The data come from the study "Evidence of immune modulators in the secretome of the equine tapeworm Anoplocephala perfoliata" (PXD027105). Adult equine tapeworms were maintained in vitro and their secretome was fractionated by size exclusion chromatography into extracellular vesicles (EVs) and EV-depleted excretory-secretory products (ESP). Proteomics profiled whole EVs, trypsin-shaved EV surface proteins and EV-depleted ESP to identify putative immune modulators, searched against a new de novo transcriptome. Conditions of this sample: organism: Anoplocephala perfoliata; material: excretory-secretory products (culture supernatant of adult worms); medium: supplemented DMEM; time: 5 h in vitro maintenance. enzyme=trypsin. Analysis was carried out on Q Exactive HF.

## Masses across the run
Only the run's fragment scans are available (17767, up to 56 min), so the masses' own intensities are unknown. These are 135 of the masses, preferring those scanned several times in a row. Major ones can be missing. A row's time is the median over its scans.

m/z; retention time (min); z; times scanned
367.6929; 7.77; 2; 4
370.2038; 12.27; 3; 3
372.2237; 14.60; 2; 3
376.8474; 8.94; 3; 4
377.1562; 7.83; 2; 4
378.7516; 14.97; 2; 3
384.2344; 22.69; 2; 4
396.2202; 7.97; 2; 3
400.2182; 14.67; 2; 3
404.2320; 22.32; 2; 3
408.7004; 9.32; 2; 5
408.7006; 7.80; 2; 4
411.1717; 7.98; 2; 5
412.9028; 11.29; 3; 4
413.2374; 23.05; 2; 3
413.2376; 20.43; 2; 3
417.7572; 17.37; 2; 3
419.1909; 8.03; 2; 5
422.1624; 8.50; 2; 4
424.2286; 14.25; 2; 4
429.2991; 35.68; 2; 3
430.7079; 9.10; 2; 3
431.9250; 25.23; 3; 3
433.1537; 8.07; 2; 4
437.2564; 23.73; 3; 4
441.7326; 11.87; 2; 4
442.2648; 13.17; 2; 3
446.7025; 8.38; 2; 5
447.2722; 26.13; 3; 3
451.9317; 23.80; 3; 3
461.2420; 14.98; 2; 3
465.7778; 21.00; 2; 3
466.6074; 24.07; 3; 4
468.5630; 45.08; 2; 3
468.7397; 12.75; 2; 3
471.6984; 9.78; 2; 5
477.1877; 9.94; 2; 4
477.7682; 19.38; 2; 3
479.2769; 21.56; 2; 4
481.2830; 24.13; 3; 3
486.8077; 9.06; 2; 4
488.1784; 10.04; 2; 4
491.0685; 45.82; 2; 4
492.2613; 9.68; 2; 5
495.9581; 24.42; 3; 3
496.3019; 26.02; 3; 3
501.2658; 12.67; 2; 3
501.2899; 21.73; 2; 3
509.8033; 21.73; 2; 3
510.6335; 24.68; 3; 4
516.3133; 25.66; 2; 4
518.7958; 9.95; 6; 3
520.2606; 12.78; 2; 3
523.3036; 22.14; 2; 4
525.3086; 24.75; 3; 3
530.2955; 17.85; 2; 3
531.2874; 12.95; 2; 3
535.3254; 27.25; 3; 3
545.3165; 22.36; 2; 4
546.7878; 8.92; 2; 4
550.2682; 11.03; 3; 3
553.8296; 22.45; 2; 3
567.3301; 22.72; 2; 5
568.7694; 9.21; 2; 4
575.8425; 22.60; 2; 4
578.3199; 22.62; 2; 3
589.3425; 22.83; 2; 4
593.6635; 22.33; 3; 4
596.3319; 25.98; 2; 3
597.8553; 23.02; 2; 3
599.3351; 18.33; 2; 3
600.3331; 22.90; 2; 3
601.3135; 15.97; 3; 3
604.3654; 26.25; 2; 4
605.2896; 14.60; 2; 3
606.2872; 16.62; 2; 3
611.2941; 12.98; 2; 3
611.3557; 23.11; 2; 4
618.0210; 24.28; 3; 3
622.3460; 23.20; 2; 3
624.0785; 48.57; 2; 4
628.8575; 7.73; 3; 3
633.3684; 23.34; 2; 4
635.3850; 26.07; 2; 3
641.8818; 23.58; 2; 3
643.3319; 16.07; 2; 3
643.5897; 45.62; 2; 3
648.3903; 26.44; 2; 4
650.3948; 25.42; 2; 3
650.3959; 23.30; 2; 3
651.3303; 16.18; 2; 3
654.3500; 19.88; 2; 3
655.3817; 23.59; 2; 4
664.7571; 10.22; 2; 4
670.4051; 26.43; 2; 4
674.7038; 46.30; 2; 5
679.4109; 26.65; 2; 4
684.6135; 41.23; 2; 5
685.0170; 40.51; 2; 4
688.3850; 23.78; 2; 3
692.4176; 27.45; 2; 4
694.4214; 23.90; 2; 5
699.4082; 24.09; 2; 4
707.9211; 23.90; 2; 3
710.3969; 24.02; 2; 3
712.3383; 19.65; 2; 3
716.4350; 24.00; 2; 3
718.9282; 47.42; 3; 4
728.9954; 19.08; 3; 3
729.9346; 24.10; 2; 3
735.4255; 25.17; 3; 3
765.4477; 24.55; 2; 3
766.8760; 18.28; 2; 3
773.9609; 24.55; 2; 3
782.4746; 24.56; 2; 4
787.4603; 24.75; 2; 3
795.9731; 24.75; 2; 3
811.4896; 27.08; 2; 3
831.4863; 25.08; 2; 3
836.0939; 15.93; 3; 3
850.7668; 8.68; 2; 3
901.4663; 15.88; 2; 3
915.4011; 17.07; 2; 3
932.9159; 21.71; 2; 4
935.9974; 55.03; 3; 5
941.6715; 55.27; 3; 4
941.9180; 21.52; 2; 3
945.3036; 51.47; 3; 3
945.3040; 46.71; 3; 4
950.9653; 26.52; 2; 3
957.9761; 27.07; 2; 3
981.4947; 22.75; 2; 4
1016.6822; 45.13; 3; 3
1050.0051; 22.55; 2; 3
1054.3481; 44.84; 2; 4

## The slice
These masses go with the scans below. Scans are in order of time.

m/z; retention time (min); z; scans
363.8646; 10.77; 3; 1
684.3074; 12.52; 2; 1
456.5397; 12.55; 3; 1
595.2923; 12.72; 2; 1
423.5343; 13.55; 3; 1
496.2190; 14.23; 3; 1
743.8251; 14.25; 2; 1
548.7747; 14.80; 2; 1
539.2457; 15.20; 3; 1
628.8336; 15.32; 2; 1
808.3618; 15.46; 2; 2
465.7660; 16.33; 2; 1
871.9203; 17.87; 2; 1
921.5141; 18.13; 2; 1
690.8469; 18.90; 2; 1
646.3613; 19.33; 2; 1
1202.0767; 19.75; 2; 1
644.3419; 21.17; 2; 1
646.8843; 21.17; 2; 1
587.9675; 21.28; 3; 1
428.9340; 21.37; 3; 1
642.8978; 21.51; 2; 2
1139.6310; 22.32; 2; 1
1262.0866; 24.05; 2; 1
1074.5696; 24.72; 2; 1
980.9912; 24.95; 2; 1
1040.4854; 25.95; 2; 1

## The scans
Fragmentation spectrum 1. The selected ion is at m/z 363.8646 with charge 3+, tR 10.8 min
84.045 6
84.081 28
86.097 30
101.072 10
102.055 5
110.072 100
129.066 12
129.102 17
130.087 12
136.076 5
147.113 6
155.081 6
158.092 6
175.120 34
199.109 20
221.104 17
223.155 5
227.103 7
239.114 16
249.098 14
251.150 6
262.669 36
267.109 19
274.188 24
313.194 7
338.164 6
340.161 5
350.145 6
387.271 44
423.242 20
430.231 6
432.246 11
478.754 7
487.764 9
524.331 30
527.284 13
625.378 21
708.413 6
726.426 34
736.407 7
Explained peaks:
mz,ion
84.045,imm. E-H2O
86.097,imm. L/I
102.055,imm. E
110.072,imm. H
158.092,y1-NH3+
175.120,y1+
199.109,a2+
221.104,int. HT-H2O
223.155,int. HI-CO
227.103,b2+
239.114,int. HT
249.098,int. EH-H2O
251.150,int. HI
262.669,y4++
267.109,int. EH
274.188,y2+
313.194,y5++
340.161,int. HTT
387.271,y3+
423.242,y7-H2O++
432.246,y7++
487.764,y8-H2O++
524.331,y4+
625.378,y5+
708.413,y6-H2O+
726.426,y6+
Best candidate: PEHTTHIVR 99%

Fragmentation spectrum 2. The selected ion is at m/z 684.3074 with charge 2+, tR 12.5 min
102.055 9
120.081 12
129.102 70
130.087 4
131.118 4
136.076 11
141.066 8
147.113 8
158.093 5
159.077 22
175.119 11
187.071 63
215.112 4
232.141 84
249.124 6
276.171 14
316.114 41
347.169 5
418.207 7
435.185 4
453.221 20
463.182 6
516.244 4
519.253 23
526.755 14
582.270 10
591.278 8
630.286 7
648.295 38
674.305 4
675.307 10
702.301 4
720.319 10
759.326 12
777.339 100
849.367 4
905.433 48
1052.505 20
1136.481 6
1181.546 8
Explained peaks:
mz,ion
102.055,imm. E
120.081,imm. F
158.093,y1-NH3+
159.077,a2+
175.119,y1+
187.071,b2+
215.112,y2-NH3+
232.141,y2+
276.171,int. FK
316.114,b3+
347.169,y3+
418.207,y4+
435.185,a4+
453.221,y8++
463.182,b4+
519.253,y5+
526.755,y9++
582.270,y10-H2O++
591.278,b5+
630.286,y6-H2O+
648.295,y6+
675.307,prec-H2O++
720.319,b6+
759.326,y7-H2O+
777.339,y7+
849.367,b7+
905.433,y8+
1052.505,y9+
1136.481,b10+
1181.546,y10+
Best candidate: GEEFKEETADGR 99%

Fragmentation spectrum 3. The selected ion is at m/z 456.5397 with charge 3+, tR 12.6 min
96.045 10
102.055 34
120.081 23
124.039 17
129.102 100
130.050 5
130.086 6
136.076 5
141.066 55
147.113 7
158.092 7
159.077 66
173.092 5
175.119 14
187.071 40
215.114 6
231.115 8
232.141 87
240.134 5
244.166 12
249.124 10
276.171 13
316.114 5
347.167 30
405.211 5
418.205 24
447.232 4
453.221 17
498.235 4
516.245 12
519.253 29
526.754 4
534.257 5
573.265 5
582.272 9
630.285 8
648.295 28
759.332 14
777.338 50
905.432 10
The same neutral mass as scan 2, in a different charge state and at about the same time. Recurring here: scan 2's y3+, y4+, y5+, y6+, y7+, y8+, y8++ and y9++.
Explained peaks:
mz,ion
102.055,imm. E
120.081,imm. F
158.092,y1-NH3+
159.077,a2+
173.092,int. TA
175.119,y1+
187.071,b2+
215.114,y2-NH3+
232.141,y2+
276.171,int. FK
316.114,b3+
347.167,y3+
405.211,int. EFK
418.205,y4+
453.221,y8++
519.253,y5+
526.754,y9++
534.257,int. EEFK
573.265,b5-H2O+
582.272,y10-H2O++
630.285,y6-H2O+
648.295,y6+
759.332,y7-H2O+
777.338,y7+
905.432,y8+
Best candidate: GEEFKEETADGR 99%

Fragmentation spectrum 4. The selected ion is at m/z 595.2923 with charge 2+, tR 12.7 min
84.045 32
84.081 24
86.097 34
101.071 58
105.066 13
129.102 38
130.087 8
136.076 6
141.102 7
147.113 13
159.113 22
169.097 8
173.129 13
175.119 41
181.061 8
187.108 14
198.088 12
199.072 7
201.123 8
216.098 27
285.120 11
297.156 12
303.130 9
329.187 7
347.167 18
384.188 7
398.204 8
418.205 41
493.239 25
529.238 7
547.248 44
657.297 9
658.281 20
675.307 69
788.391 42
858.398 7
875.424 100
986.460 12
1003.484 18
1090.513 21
Explained peaks:
mz,ion
84.045,imm. E-H2O
86.097,imm. L/I
101.071,imm. Q
159.113,a2+
169.097,b2-H2O+
173.129,int. SL-CO
175.119,y1+
187.108,b2+
198.088,int. SQ-H2O
201.123,int. SL
216.098,int. SQ
285.120,int. SQS-H2O
297.156,b3-H2O+
303.130,int. SQS
347.167,y3+
384.188,b4-H2O+
418.205,y4+
493.239,y9-H2O++
529.238,y5-H2O+
547.248,y5+
657.297,y6-H2O+
658.281,y6-NH3+
675.307,y6+
788.391,y7+
858.398,y8-NH3+
875.424,y8+
986.460,y9-NH3+
1003.484,y9+
1090.513,y10+
Best candidate: VSQSLQEAGDR 99%

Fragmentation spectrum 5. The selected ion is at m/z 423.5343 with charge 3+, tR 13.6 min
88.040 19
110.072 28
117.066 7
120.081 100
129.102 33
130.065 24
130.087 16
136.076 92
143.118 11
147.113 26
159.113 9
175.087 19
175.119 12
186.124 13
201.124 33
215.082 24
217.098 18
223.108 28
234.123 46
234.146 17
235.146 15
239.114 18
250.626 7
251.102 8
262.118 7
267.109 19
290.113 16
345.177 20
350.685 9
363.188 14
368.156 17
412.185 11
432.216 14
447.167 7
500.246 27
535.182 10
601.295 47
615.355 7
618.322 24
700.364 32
Explained peaks:
mz,ion
110.072,imm. H
120.081,imm. F
129.102,y1-H2O+
130.087,y1-NH3+
136.076,imm. Y
147.113,y1+
201.124,int. VT
223.108,int. SY-CO
234.123,a2+
234.146,y2+
239.114,int. TH
250.626,y4++
251.102,int. SY
262.118,b2+
267.109,int. HE
345.177,y3-H2O+
350.685,y6++
363.188,y3+
368.156,int. THE
432.216,y7++
500.246,y4+
601.295,y5+
700.364,y6+
Best candidate: NFGSYVTHESK 99%

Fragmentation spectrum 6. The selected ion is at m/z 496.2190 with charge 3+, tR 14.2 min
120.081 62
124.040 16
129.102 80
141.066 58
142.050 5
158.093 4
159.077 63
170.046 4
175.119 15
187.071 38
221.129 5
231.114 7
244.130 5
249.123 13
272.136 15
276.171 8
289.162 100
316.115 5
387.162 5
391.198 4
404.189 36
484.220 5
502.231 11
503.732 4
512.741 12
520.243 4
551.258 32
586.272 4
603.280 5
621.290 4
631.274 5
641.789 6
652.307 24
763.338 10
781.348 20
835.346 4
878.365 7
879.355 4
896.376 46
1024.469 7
Explained peaks:
mz,ion
120.081,imm. F
158.093,y1-NH3+
159.077,a2+
175.119,y1+
187.071,b2+
221.129,int. TF-CO
231.114,int. TF-H2O
244.130,int. KD
249.123,int. TF
272.136,y2-NH3+
276.171,int. FK
289.162,y2+
316.115,b3+
387.162,y3-NH3+
391.198,int. FKD
404.189,y3+
503.732,y8-H2O++
512.741,y8++
520.243,int. EFKD
551.258,y4+
586.272,y9++
641.789,y10-H2O++
652.307,y5+
763.338,y6-H2O+
781.348,y6+
835.346,b7+
878.365,y7-H2O+
879.355,y7-NH3+
896.376,y7+
1024.469,y8+
Best candidate: GEEFKDETFDNR 99%

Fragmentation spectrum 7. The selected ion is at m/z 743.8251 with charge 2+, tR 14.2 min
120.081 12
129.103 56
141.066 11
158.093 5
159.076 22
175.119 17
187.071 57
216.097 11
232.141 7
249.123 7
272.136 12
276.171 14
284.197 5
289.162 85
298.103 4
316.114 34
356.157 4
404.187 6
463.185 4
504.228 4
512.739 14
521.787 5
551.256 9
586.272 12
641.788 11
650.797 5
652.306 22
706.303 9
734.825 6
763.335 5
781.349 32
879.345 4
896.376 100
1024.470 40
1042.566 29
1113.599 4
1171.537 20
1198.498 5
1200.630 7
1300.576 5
Same neutral mass as scan 6, in a different charge state and at about the same time. The peaks in common include scan 6's y3+, y4+, y5+, y6+, y7+, y8+, y8++ and y9++.
Explained peaks:
mz,ion
120.081,imm. F
158.093,y1-NH3+
159.076,a2+
175.119,y1+
187.071,b2+
249.123,int. TF
272.136,y2-NH3+
276.171,int. FK
289.162,y2+
298.103,b3-H2O+
316.114,b3+
404.187,y3+
463.185,b4+
504.228,y8-NH3++
512.739,y8++
551.256,y4+
586.272,y9++
641.788,y10-H2O++
650.797,y10++
652.306,y5+
706.303,b6+
734.825,prec-H2O++
763.335,y6-H2O+
781.349,y6+
879.345,y7-NH3+
896.376,y7+
1024.470,y8+
1171.537,y9+
1198.498,b10+
1300.576,y10+
Best candidate: GEEFKDETFDNR 99%

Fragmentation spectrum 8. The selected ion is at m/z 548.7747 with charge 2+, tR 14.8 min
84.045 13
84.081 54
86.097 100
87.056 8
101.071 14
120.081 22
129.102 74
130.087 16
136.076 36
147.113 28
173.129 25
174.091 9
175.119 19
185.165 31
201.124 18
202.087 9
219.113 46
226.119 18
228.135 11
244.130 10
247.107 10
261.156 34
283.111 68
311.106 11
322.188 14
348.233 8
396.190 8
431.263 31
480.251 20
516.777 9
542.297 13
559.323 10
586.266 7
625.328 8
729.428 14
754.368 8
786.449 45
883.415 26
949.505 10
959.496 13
Explained peaks:
mz,ion
84.045,imm. Q-NH3
84.081,imm. K-NH3
86.097,imm. L/I
87.056,imm. N
101.071,imm. Q
129.102,y1-H2O+
130.087,y1-NH3+
136.076,imm. Y
147.113,y1+
228.135,int. LN
244.130,y2-NH3+
247.107,b2-CH4SO+
261.156,y2+
283.111,a2+
311.106,b2+
431.263,y4+
516.777,prec-CH4SO++
542.297,y5-NH3+
559.323,y5+
729.428,y7+
786.449,y8+
949.505,y9+
Best candidate: M[Oxidation]YGGLQGLNK 99%

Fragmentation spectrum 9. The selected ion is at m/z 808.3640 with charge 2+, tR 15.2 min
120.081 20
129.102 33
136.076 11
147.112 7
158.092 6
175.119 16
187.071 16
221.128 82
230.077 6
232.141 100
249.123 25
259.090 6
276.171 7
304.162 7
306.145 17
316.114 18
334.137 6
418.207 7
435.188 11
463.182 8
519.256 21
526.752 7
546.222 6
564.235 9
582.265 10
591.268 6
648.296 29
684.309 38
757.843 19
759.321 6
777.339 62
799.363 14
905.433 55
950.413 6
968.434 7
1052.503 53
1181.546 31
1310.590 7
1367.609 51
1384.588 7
Against scan 2, the neutral mass is about 248.11 Da heavier. Recurring here: that scan's y4+, y5+, y6+, y7+, y8+, y9+, y9++ and y10+. Moved by the same mass: that scan's b2+ to 435.188 (b4+ here), b3+ to 564.235 (b5+ here), b6+ to 968.434 (b8+ here), b10+ to 1384.588 (b12+ here).
Explained peaks:
mz,ion
120.081,imm. F
158.092,y1-NH3+
175.119,y1+
187.071,int. GE
221.128,a2+
232.141,y2+
249.123,b2+
259.090,int. EE
276.171,int. FK
306.145,b3+
316.114,int. GEE
418.207,y4+
435.188,b4+
463.182,int. FGEE
519.256,y5+
526.752,y9++
546.222,b5-H2O+
564.235,b5+
582.265,y10-H2O++
648.296,y6+
684.309,y12++
757.843,y13++
759.321,y7-H2O+
777.339,y7+
799.363,prec-H2O++
905.433,y8+
968.434,b8+
1052.503,y9+
1181.546,y10+
1310.590,y11+
1367.609,y12+
1384.588,b12+
Best candidate: TFGEEFKEETADGR 99%

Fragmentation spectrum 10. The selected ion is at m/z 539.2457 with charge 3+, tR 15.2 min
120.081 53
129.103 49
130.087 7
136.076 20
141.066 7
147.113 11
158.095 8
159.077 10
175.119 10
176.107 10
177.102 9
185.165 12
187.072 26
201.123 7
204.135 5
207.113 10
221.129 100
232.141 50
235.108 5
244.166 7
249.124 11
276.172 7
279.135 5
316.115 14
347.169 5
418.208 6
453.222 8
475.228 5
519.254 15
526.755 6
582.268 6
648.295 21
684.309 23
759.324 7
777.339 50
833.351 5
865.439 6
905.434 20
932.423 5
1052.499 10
The same neutral mass as scan 9, in a different charge state and at about the same time. Recurring here: scan 9's y4+, y5+, y6+, y7+, y8+, y9+, y9++ and y12++.
Explained peaks:
mz,ion
120.081,imm. F
158.095,y1-NH3+
159.077,int. GE-CO
175.119,y1+
187.072,int. GE
221.129,a2+
232.141,y2+
249.124,b2+
276.172,int. FK
316.115,int. GEE
347.169,y3+
418.208,y4+
453.222,y8++
519.254,y5+
526.755,y9++
582.268,y10-H2O++
648.295,y6+
684.309,y12++
759.324,y7-H2O+
777.339,y7+
905.434,y8+
1052.499,y9+
Best candidate: TFGEEFKEETADGR 99%

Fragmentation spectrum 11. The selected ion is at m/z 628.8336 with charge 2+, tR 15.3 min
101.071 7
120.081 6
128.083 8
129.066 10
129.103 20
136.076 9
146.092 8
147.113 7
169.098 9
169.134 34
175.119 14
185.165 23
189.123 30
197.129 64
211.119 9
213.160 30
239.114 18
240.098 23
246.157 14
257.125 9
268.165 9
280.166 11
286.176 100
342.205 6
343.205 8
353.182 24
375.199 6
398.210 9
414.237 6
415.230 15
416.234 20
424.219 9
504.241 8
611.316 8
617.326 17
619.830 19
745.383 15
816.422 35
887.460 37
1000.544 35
Explained peaks:
mz,ion
101.071,a1+
175.119,y1+
239.114,b2-H2O+
240.098,b2-NH3+
246.157,y2+
257.125,b2+
353.182,b3-NH3+
375.199,y3+
424.219,b4-NH3+
504.241,y4+
617.326,y5+
619.830,prec-H2O++
745.383,y6+
816.422,y7+
887.460,y8+
1000.544,y9+
Best candidate: QQLAAQLEEAR 99%

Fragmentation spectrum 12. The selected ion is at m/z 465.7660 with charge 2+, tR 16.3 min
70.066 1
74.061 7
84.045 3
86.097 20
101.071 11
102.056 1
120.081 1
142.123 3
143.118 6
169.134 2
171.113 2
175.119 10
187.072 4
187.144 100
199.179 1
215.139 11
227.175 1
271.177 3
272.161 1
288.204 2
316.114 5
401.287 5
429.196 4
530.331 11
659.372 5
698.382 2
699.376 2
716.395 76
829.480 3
Explained peaks:
mz,ion
74.061,a1+
84.045,imm. E-H2O
86.097,imm. L/I
102.056,imm. E
143.118,int. LG-CO
171.113,int. LG
175.119,y1+
187.072,int. GE
187.144,a2+
199.179,int. LI-CO
215.139,b2+
227.175,int. LI
271.177,y2-NH3+
272.161,b3+
288.204,y2+
316.114,int. GEE
401.287,y3+
429.196,int. LGEE
530.331,y4+
659.372,y5+
698.382,y6-H2O+
716.395,y6+
829.480,y7+
Best candidate: TLGEELIR 99%

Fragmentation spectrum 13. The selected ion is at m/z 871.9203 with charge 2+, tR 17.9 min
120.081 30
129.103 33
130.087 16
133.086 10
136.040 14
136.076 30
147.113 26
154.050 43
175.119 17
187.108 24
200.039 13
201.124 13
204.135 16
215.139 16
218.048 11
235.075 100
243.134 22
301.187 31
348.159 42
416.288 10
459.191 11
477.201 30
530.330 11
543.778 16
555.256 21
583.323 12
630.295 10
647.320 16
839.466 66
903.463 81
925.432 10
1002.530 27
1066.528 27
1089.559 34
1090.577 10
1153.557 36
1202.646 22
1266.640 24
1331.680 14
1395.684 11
Explained peaks:
mz,ion
129.103,y1-H2O+
130.087,y1-NH3+
136.076,imm. Y
147.113,y1+
201.124,int. LS
215.139,int. LE-CO
235.075,b2+
243.134,int. LE
348.159,b3+
416.288,y4+
459.191,b4-H2O+
477.201,b4+
530.330,y5+
839.466,y8-CH4SO+
903.463,y8+
1002.530,y9-CH4SO+
1066.528,y9+
1089.559,y10-CH4SO+
1153.557,y10+
1202.646,y11-CH4SO+
1266.640,y11+
1331.680,y12-CH4SO+
1395.684,y12+
Best candidate: SM[Oxidation]LELSYPM[Oxidation]ENGIVK 98%

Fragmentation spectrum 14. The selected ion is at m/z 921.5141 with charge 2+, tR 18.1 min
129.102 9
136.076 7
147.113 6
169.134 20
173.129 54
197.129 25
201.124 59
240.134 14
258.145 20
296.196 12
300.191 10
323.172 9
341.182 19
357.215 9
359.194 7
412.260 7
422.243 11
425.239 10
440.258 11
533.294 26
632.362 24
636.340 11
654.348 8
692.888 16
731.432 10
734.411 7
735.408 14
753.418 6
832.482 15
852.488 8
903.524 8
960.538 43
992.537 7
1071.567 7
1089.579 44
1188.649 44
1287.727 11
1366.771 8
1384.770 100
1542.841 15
Explained peaks:
mz,ion
129.102,y1-H2O+
147.113,y1+
169.134,int. PV-CO
173.129,a2+
197.129,int. PV
201.124,b2+
258.145,y2-H2O+
296.196,int. PVV
300.191,b3+
357.215,b4+
425.239,int. PVVE
533.294,y5+
632.362,y6+
692.888,y14++
731.432,y7+
734.411,y15-H2O++
832.482,y8+
903.524,y9+
960.538,y10+
992.537,b11-H2O+
1071.567,y11-H2O+
1089.579,y11+
1188.649,y12+
1287.727,y13+
1366.771,b15+
1384.770,y14+
1542.841,y16+
Best candidate: TVVGTPVVEGATVVGTVEK 99%

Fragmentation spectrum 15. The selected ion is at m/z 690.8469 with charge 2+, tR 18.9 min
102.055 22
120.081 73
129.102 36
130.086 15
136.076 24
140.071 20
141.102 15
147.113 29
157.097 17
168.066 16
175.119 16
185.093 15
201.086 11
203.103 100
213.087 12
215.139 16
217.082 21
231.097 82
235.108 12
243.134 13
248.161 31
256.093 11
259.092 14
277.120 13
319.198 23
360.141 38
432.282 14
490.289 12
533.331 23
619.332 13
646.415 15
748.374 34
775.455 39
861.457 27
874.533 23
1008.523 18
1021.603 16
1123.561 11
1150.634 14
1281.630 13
Explained peaks:
mz,ion
102.055,imm. E
120.081,imm. F
129.102,a2+
130.086,y1-NH3+
147.113,y1+
157.097,b2+
248.161,y2+
490.289,y4+
619.332,y5+
748.374,y6+
861.457,y7+
1008.523,y8+
1123.561,y9+
1281.630,y11+
Best candidate: VGTDFLEEEITK 99%

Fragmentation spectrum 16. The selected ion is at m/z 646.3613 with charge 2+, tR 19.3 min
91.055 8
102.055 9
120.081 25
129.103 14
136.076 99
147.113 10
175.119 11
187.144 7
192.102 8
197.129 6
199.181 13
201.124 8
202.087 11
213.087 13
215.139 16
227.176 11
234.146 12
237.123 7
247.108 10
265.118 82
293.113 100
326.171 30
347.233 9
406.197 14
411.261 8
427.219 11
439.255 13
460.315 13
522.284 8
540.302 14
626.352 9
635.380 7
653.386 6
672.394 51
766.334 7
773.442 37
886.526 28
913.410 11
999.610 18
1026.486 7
Explained peaks:
mz,ion
102.055,imm. E
129.103,y1-H2O+
136.076,imm. Y
147.113,y1+
187.144,int. LT-CO
197.129,int. LT-H2O
199.181,int. IL-CO
201.124,int. IS
213.087,int. PN[Deamidated]
215.139,int. LT
227.176,int. IL
234.146,y2+
265.118,a2+
293.113,b2+
326.171,int. PN[Deamidated]I
347.233,y3+
406.197,b3+
427.219,int. LTPN[Deamidated]
439.255,int. PN[Deamidated]II
460.315,y4+
672.394,y6+
773.442,y7+
886.526,y8+
999.610,y9+
Best candidate: YEILTPN[Deamidated]IISK 98%

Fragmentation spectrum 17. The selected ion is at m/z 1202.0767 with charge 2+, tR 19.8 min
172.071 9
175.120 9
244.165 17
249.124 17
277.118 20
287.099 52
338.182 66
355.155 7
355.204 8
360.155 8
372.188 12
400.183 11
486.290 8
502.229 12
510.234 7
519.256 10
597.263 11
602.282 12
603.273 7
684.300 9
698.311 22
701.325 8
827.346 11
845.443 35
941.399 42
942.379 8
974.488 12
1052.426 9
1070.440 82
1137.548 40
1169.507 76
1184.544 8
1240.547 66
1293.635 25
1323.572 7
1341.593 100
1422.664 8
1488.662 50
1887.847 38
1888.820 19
Explained peaks:
mz,ion
175.120,y1+
338.182,y2+
1169.507,y11+
1422.664,b12+
Best candidate: ADNQRILEFFGMTSSDVPGYR 40%

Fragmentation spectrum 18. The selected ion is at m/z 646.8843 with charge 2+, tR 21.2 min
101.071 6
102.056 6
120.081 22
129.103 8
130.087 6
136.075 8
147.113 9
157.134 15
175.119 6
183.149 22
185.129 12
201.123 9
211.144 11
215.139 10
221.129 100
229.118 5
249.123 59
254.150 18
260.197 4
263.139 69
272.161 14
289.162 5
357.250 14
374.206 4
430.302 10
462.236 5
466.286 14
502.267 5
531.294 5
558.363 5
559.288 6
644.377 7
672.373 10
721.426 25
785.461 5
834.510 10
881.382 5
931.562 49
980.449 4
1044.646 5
Explained peaks:
mz,ion
101.071,imm. Q
120.081,imm. F
129.103,y1-H2O+
130.087,y1-NH3+
136.075,imm. Y
147.113,y1+
183.149,int. LP-CO
211.144,int. LP
221.129,a2+
249.123,b2+
260.197,y2+
374.206,int. PIY
430.302,y4+
462.236,int. IYQG
466.286,y8++
502.267,int. PIYQ
558.363,y5+
559.288,int. PIYQG
672.373,int. PIYQGL
721.426,y6+
834.510,y7+
931.562,y8+
1044.646,y9+
Best candidate: TFLPIYQGLLK 99%

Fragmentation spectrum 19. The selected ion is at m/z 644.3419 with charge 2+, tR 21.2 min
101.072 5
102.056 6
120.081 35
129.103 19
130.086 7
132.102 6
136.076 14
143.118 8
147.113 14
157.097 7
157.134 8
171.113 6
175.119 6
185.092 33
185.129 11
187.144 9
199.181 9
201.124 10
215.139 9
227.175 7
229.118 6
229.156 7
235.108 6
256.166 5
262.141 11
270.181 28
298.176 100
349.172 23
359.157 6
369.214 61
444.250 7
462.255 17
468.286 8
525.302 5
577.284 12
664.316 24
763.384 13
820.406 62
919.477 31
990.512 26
Explained peaks:
mz,ion
129.103,y1-H2O+
130.086,y1-NH3+
143.118,int. AV-CO
147.113,y1+
157.097,a2+
157.134,int. AL-CO
171.113,int. AV
185.092,b2+
185.129,int. AL
201.124,int. LS
229.118,int. DL
256.166,int. ALA
262.141,y2+
270.181,a3+
298.176,b3+
349.172,y3+
359.157,int. GVSD
369.214,b4+
444.250,y4-H2O+
462.255,y4+
468.286,b5+
525.302,b6+
577.284,y5+
664.316,y6+
763.384,y7+
820.406,y8+
919.477,y9+
990.512,y10+
Best candidate: [Acetyl]-AALAVGVSDLSDK 99%

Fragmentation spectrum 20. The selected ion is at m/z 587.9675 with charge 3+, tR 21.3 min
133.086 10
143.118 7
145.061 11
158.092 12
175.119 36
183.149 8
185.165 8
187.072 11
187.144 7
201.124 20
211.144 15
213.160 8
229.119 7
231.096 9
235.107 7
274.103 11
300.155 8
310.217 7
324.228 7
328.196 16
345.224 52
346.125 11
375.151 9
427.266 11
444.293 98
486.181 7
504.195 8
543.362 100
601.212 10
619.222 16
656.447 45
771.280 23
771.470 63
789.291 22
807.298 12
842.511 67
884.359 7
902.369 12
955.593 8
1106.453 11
Explained peaks:
mz,ion
145.061,b2+
158.092,y1-NH3+
175.119,y1+
185.165,int. IV-CO
187.072,int. GE
201.124,int. DI-CO
213.160,int. IV
229.119,int. DI
231.096,int. ET
274.103,b3+
300.155,int. IAD
328.196,y3-NH3+
345.224,y3+
346.125,int. TED
375.151,b4+
427.266,y4-NH3+
444.293,y4+
486.181,b5-H2O+
504.195,b5+
543.362,y5+
601.212,b6-H2O+
619.222,b6+
656.447,y6+
771.470,y7+
789.291,b8-H2O+
807.298,b8+
842.511,y8+
902.369,b9-H2O+
955.593,y9+
1106.453,b11+
Best candidate: SGETEDSTIADIVVGLR 99%

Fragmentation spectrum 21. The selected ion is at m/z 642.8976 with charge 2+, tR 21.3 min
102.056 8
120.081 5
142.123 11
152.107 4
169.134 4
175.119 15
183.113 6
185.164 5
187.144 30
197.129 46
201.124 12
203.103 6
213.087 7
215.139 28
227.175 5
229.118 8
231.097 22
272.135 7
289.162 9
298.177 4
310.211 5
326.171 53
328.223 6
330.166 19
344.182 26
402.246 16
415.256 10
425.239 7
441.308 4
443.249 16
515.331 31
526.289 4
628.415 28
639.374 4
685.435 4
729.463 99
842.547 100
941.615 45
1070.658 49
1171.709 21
Explained peaks:
mz,ion
102.056,imm. E
175.119,y1+
187.144,a2+
197.129,b2-H2O+
201.124,int. EV-CO
203.103,int. TE-CO
213.087,int. TE-H2O
215.139,b2+
227.175,int. IL
229.118,int. EV
231.097,int. TE
272.135,y2-NH3+
289.162,y2+
310.211,int. ITI-H2O
326.171,b3-H2O+
328.223,int. ITI
330.166,int. TEV
344.182,b3+
402.246,y3+
415.256,a4+
425.239,b4-H2O+
441.308,int. ITIL
443.249,b4+
515.331,y4+
628.415,y5+
639.374,b6-H2O+
729.463,y6+
842.547,y7+
941.615,y8+
1070.658,y9+
1171.709,y10+
Best candidate: ITEVITILLNR 99%

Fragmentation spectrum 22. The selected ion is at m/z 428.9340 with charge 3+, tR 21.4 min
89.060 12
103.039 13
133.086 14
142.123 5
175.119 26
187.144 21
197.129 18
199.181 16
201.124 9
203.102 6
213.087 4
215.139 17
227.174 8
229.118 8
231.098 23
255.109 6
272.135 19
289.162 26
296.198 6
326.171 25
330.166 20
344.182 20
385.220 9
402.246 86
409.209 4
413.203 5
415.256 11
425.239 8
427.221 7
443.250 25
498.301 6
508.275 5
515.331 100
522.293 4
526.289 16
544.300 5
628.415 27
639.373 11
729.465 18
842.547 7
Same neutral mass as scan 21, at another charge and at about the same time. Recurring here: scan 21's b4+, y1+, y2+, y3+, y4+, y5+, y6+ and y7+.
Explained peaks:
mz,ion
175.119,y1+
187.144,a2+
197.129,b2-H2O+
199.181,int. IL-CO
201.124,int. EV-CO
203.102,int. TE-CO
213.087,int. TE-H2O
215.139,b2+
227.174,int. IL
229.118,int. EV
231.098,int. TE
272.135,y2-NH3+
289.162,y2+
326.171,b3-H2O+
330.166,int. TEV
344.182,b3+
385.220,y3-NH3+
402.246,y3+
415.256,a4+
425.239,b4-H2O+
443.250,b4+
498.301,y4-NH3+
515.331,y4+
628.415,y5+
639.373,b6-H2O+
729.465,y6+
842.547,y7+
Best candidate: ITEVITILLNR 99%

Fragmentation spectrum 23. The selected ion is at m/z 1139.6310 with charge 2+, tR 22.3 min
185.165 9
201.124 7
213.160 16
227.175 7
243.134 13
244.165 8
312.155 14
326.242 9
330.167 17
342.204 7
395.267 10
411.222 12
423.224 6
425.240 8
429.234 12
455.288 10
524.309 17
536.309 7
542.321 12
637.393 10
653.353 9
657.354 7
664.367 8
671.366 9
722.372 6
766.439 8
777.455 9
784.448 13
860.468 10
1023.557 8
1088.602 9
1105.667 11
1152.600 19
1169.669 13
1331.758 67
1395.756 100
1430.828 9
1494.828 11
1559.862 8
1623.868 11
Explained peaks:
mz,ion
185.165,a2+
201.124,int. SI
213.160,b2+
227.175,int. IL
243.134,int. LE
244.165,y2+
312.155,int. LES-H2O
326.242,b3+
330.167,int. LES
342.204,int. IEV
423.224,int. VPEP
429.234,int. SIEV
455.288,b4+
524.309,b5-H2O+
536.309,int. PEPVI
542.321,b5+
637.393,b6-H2O+
664.367,int. PEPVIQ
766.439,b7-H2O+
784.448,b7+
860.468,y7+
1105.667,y10-CH4SO+
1169.669,y10+
1331.758,y12-CH4SO+
1395.756,y12+
1430.828,y13-CH4SO+
1494.828,y13+
1623.868,y14+
Best candidate: VILESIEVPEPVIQLM[Oxidation]VEPK 99%

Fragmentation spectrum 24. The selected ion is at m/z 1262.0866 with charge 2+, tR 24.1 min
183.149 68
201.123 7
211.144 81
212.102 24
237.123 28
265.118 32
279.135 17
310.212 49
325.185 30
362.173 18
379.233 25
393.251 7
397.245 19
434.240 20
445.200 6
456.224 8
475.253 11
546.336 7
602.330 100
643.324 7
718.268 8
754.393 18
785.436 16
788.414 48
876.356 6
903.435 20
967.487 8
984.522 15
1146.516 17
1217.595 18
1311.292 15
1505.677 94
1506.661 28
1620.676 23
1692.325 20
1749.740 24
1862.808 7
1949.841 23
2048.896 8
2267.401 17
Explained peaks:
mz,ion
183.149,int. PI-CO
201.123,int. SI
211.144,int. PI
237.123,a2+
265.118,b2+
310.212,int. PIV
362.173,b3+
397.245,int. PIVS
434.240,y3+
456.224,int. PAWT
475.253,b4+
602.330,y5+
718.268,int. PFDQDD
788.414,y6+
903.435,y7+
1146.516,y9+
1505.677,y12+
1620.676,y13+
1749.740,y14+
1862.808,y15+
1949.841,y16+
2048.896,y17+
Best candidate: TYPIVSIEDPFDQDDWPAWTK 99%

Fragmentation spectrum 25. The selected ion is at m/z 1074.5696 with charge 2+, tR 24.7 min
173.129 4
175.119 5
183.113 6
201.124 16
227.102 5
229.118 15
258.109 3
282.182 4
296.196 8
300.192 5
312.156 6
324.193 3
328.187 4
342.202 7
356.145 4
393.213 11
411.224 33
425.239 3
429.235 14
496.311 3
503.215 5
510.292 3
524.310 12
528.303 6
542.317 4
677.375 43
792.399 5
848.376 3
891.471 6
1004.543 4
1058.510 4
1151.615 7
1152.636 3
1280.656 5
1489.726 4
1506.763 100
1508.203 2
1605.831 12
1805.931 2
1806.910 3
Explained peaks:
mz,ion
175.119,y1+
201.124,a2+
227.102,int. PE
229.118,b2+
282.182,int. VIS-H2O
300.192,int. VIS
324.193,b3-H2O+
328.187,int. IVD
342.202,b3+
356.145,int. PEE
411.224,b4-H2O+
429.235,b4+
503.215,int. PEEF
524.310,b5-H2O+
542.317,b5+
677.375,y6+
792.399,y7+
891.471,y8+
1004.543,y9+
1151.615,y10+
1280.656,y11+
1489.726,y13-NH3+
1506.763,y13+
1605.831,y14+
1805.931,y16+
Best candidate: EVISLVPEEFIVDGFQGIR isolated at M+1 99%

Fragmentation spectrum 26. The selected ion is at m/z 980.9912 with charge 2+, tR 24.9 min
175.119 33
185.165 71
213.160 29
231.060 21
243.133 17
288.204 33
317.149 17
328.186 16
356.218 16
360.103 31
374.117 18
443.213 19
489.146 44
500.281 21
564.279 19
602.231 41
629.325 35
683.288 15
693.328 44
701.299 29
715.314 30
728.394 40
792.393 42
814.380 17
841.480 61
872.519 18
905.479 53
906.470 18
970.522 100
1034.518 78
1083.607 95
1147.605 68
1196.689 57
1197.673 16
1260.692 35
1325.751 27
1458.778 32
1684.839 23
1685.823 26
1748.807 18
Explained peaks:
mz,ion
175.119,y1+
185.165,a2+
213.160,b2+
231.060,int. DD
243.133,int. EL
288.204,y2+
328.186,b3+
356.218,int. ELL
360.103,int. DDE
374.117,int. DEE
443.213,b4+
489.146,int. DDEE
500.281,y4-CH4SO+
564.279,y4+
629.325,y5-CH4SO+
683.288,b6-H2O+
693.328,y5+
701.299,b6+
728.394,y6-CH4SO+
792.393,y6+
814.380,b7+
841.480,y7-CH4SO+
905.479,y7+
970.522,y8-CH4SO+
1034.518,y8+
1083.607,y9-CH4SO+
1147.605,y9+
1196.689,y10-CH4SO+
1260.692,y10+
1748.807,y14+
Best candidate: LVDDEELLELVEM[Oxidation]EIR 99%

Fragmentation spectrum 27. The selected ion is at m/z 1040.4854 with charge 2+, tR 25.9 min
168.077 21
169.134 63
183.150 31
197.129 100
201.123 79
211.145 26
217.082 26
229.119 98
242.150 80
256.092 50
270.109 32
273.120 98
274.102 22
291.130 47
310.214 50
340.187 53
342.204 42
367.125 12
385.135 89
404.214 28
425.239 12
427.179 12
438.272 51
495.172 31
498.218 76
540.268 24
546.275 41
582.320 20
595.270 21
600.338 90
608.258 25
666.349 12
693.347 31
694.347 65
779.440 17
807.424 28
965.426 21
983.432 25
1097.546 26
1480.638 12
Explained peaks:
mz,ion
201.123,a2+
229.119,b2+
270.109,int. PGD
273.120,y3-H2O+
274.102,y3-NH3+
291.130,y3+
310.214,int. LPV
342.204,b3+
385.135,int. PGDD
404.214,y4+
425.239,int. DLPV
438.272,int. PVIQ
495.172,int. SEYD
498.218,int. PGDDL
540.268,b5-H2O+
582.320,y6-H2O+
595.270,int. PGDDLP
600.338,y6+
965.426,b8-H2O+
983.432,b8+
1097.546,y11+
1480.638,b13+
Best candidate: DLLSEYDFPGDDLPVIQGS 90%

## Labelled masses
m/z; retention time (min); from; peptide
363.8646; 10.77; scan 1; PEHTTHIVR
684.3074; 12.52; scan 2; GEEFKEETADGR
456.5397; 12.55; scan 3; GEEFKEETADGR
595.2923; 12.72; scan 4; VSQSLQEAGDR
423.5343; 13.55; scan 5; NFGSYVTHESK
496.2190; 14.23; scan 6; GEEFKDETFDNR
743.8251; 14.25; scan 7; GEEFKDETFDNR
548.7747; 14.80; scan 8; M[Oxidation]YGGLQGLNK
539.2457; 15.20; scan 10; TFGEEFKEETADGR
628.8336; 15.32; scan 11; QQLAAQLEEAR
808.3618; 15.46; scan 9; TFGEEFKEETADGR
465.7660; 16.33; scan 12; TLGEELIR
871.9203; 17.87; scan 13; SM[Oxidation]LELSYPM[Oxidation]ENGIVK
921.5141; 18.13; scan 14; TVVGTPVVEGATVVGTVEK
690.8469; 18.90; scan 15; VGTDFLEEEITK
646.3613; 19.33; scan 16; YEILTPN[Deamidated]IISK
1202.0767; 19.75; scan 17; ADNQRILEFFGMTSSDVPGYR (only a guess)
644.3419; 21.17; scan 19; [Acetyl]-AALAVGVSDLSDK
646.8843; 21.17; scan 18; TFLPIYQGLLK
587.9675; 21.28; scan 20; SGETEDSTIADIVVGLR
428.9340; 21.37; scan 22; ITEVITILLNR
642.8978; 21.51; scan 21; ITEVITILLNR
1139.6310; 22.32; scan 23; VILESIEVPEPVIQLM[Oxidation]VEPK
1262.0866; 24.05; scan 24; TYPIVSIEDPFDQDDWPAWTK
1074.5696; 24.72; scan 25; EVISLVPEEFIVDGFQGIR isolated at M+1
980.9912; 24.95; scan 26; LVDDEELLELVEM[Oxidation]EIR
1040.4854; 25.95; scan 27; DLLSEYDFPGDDLPVIQGS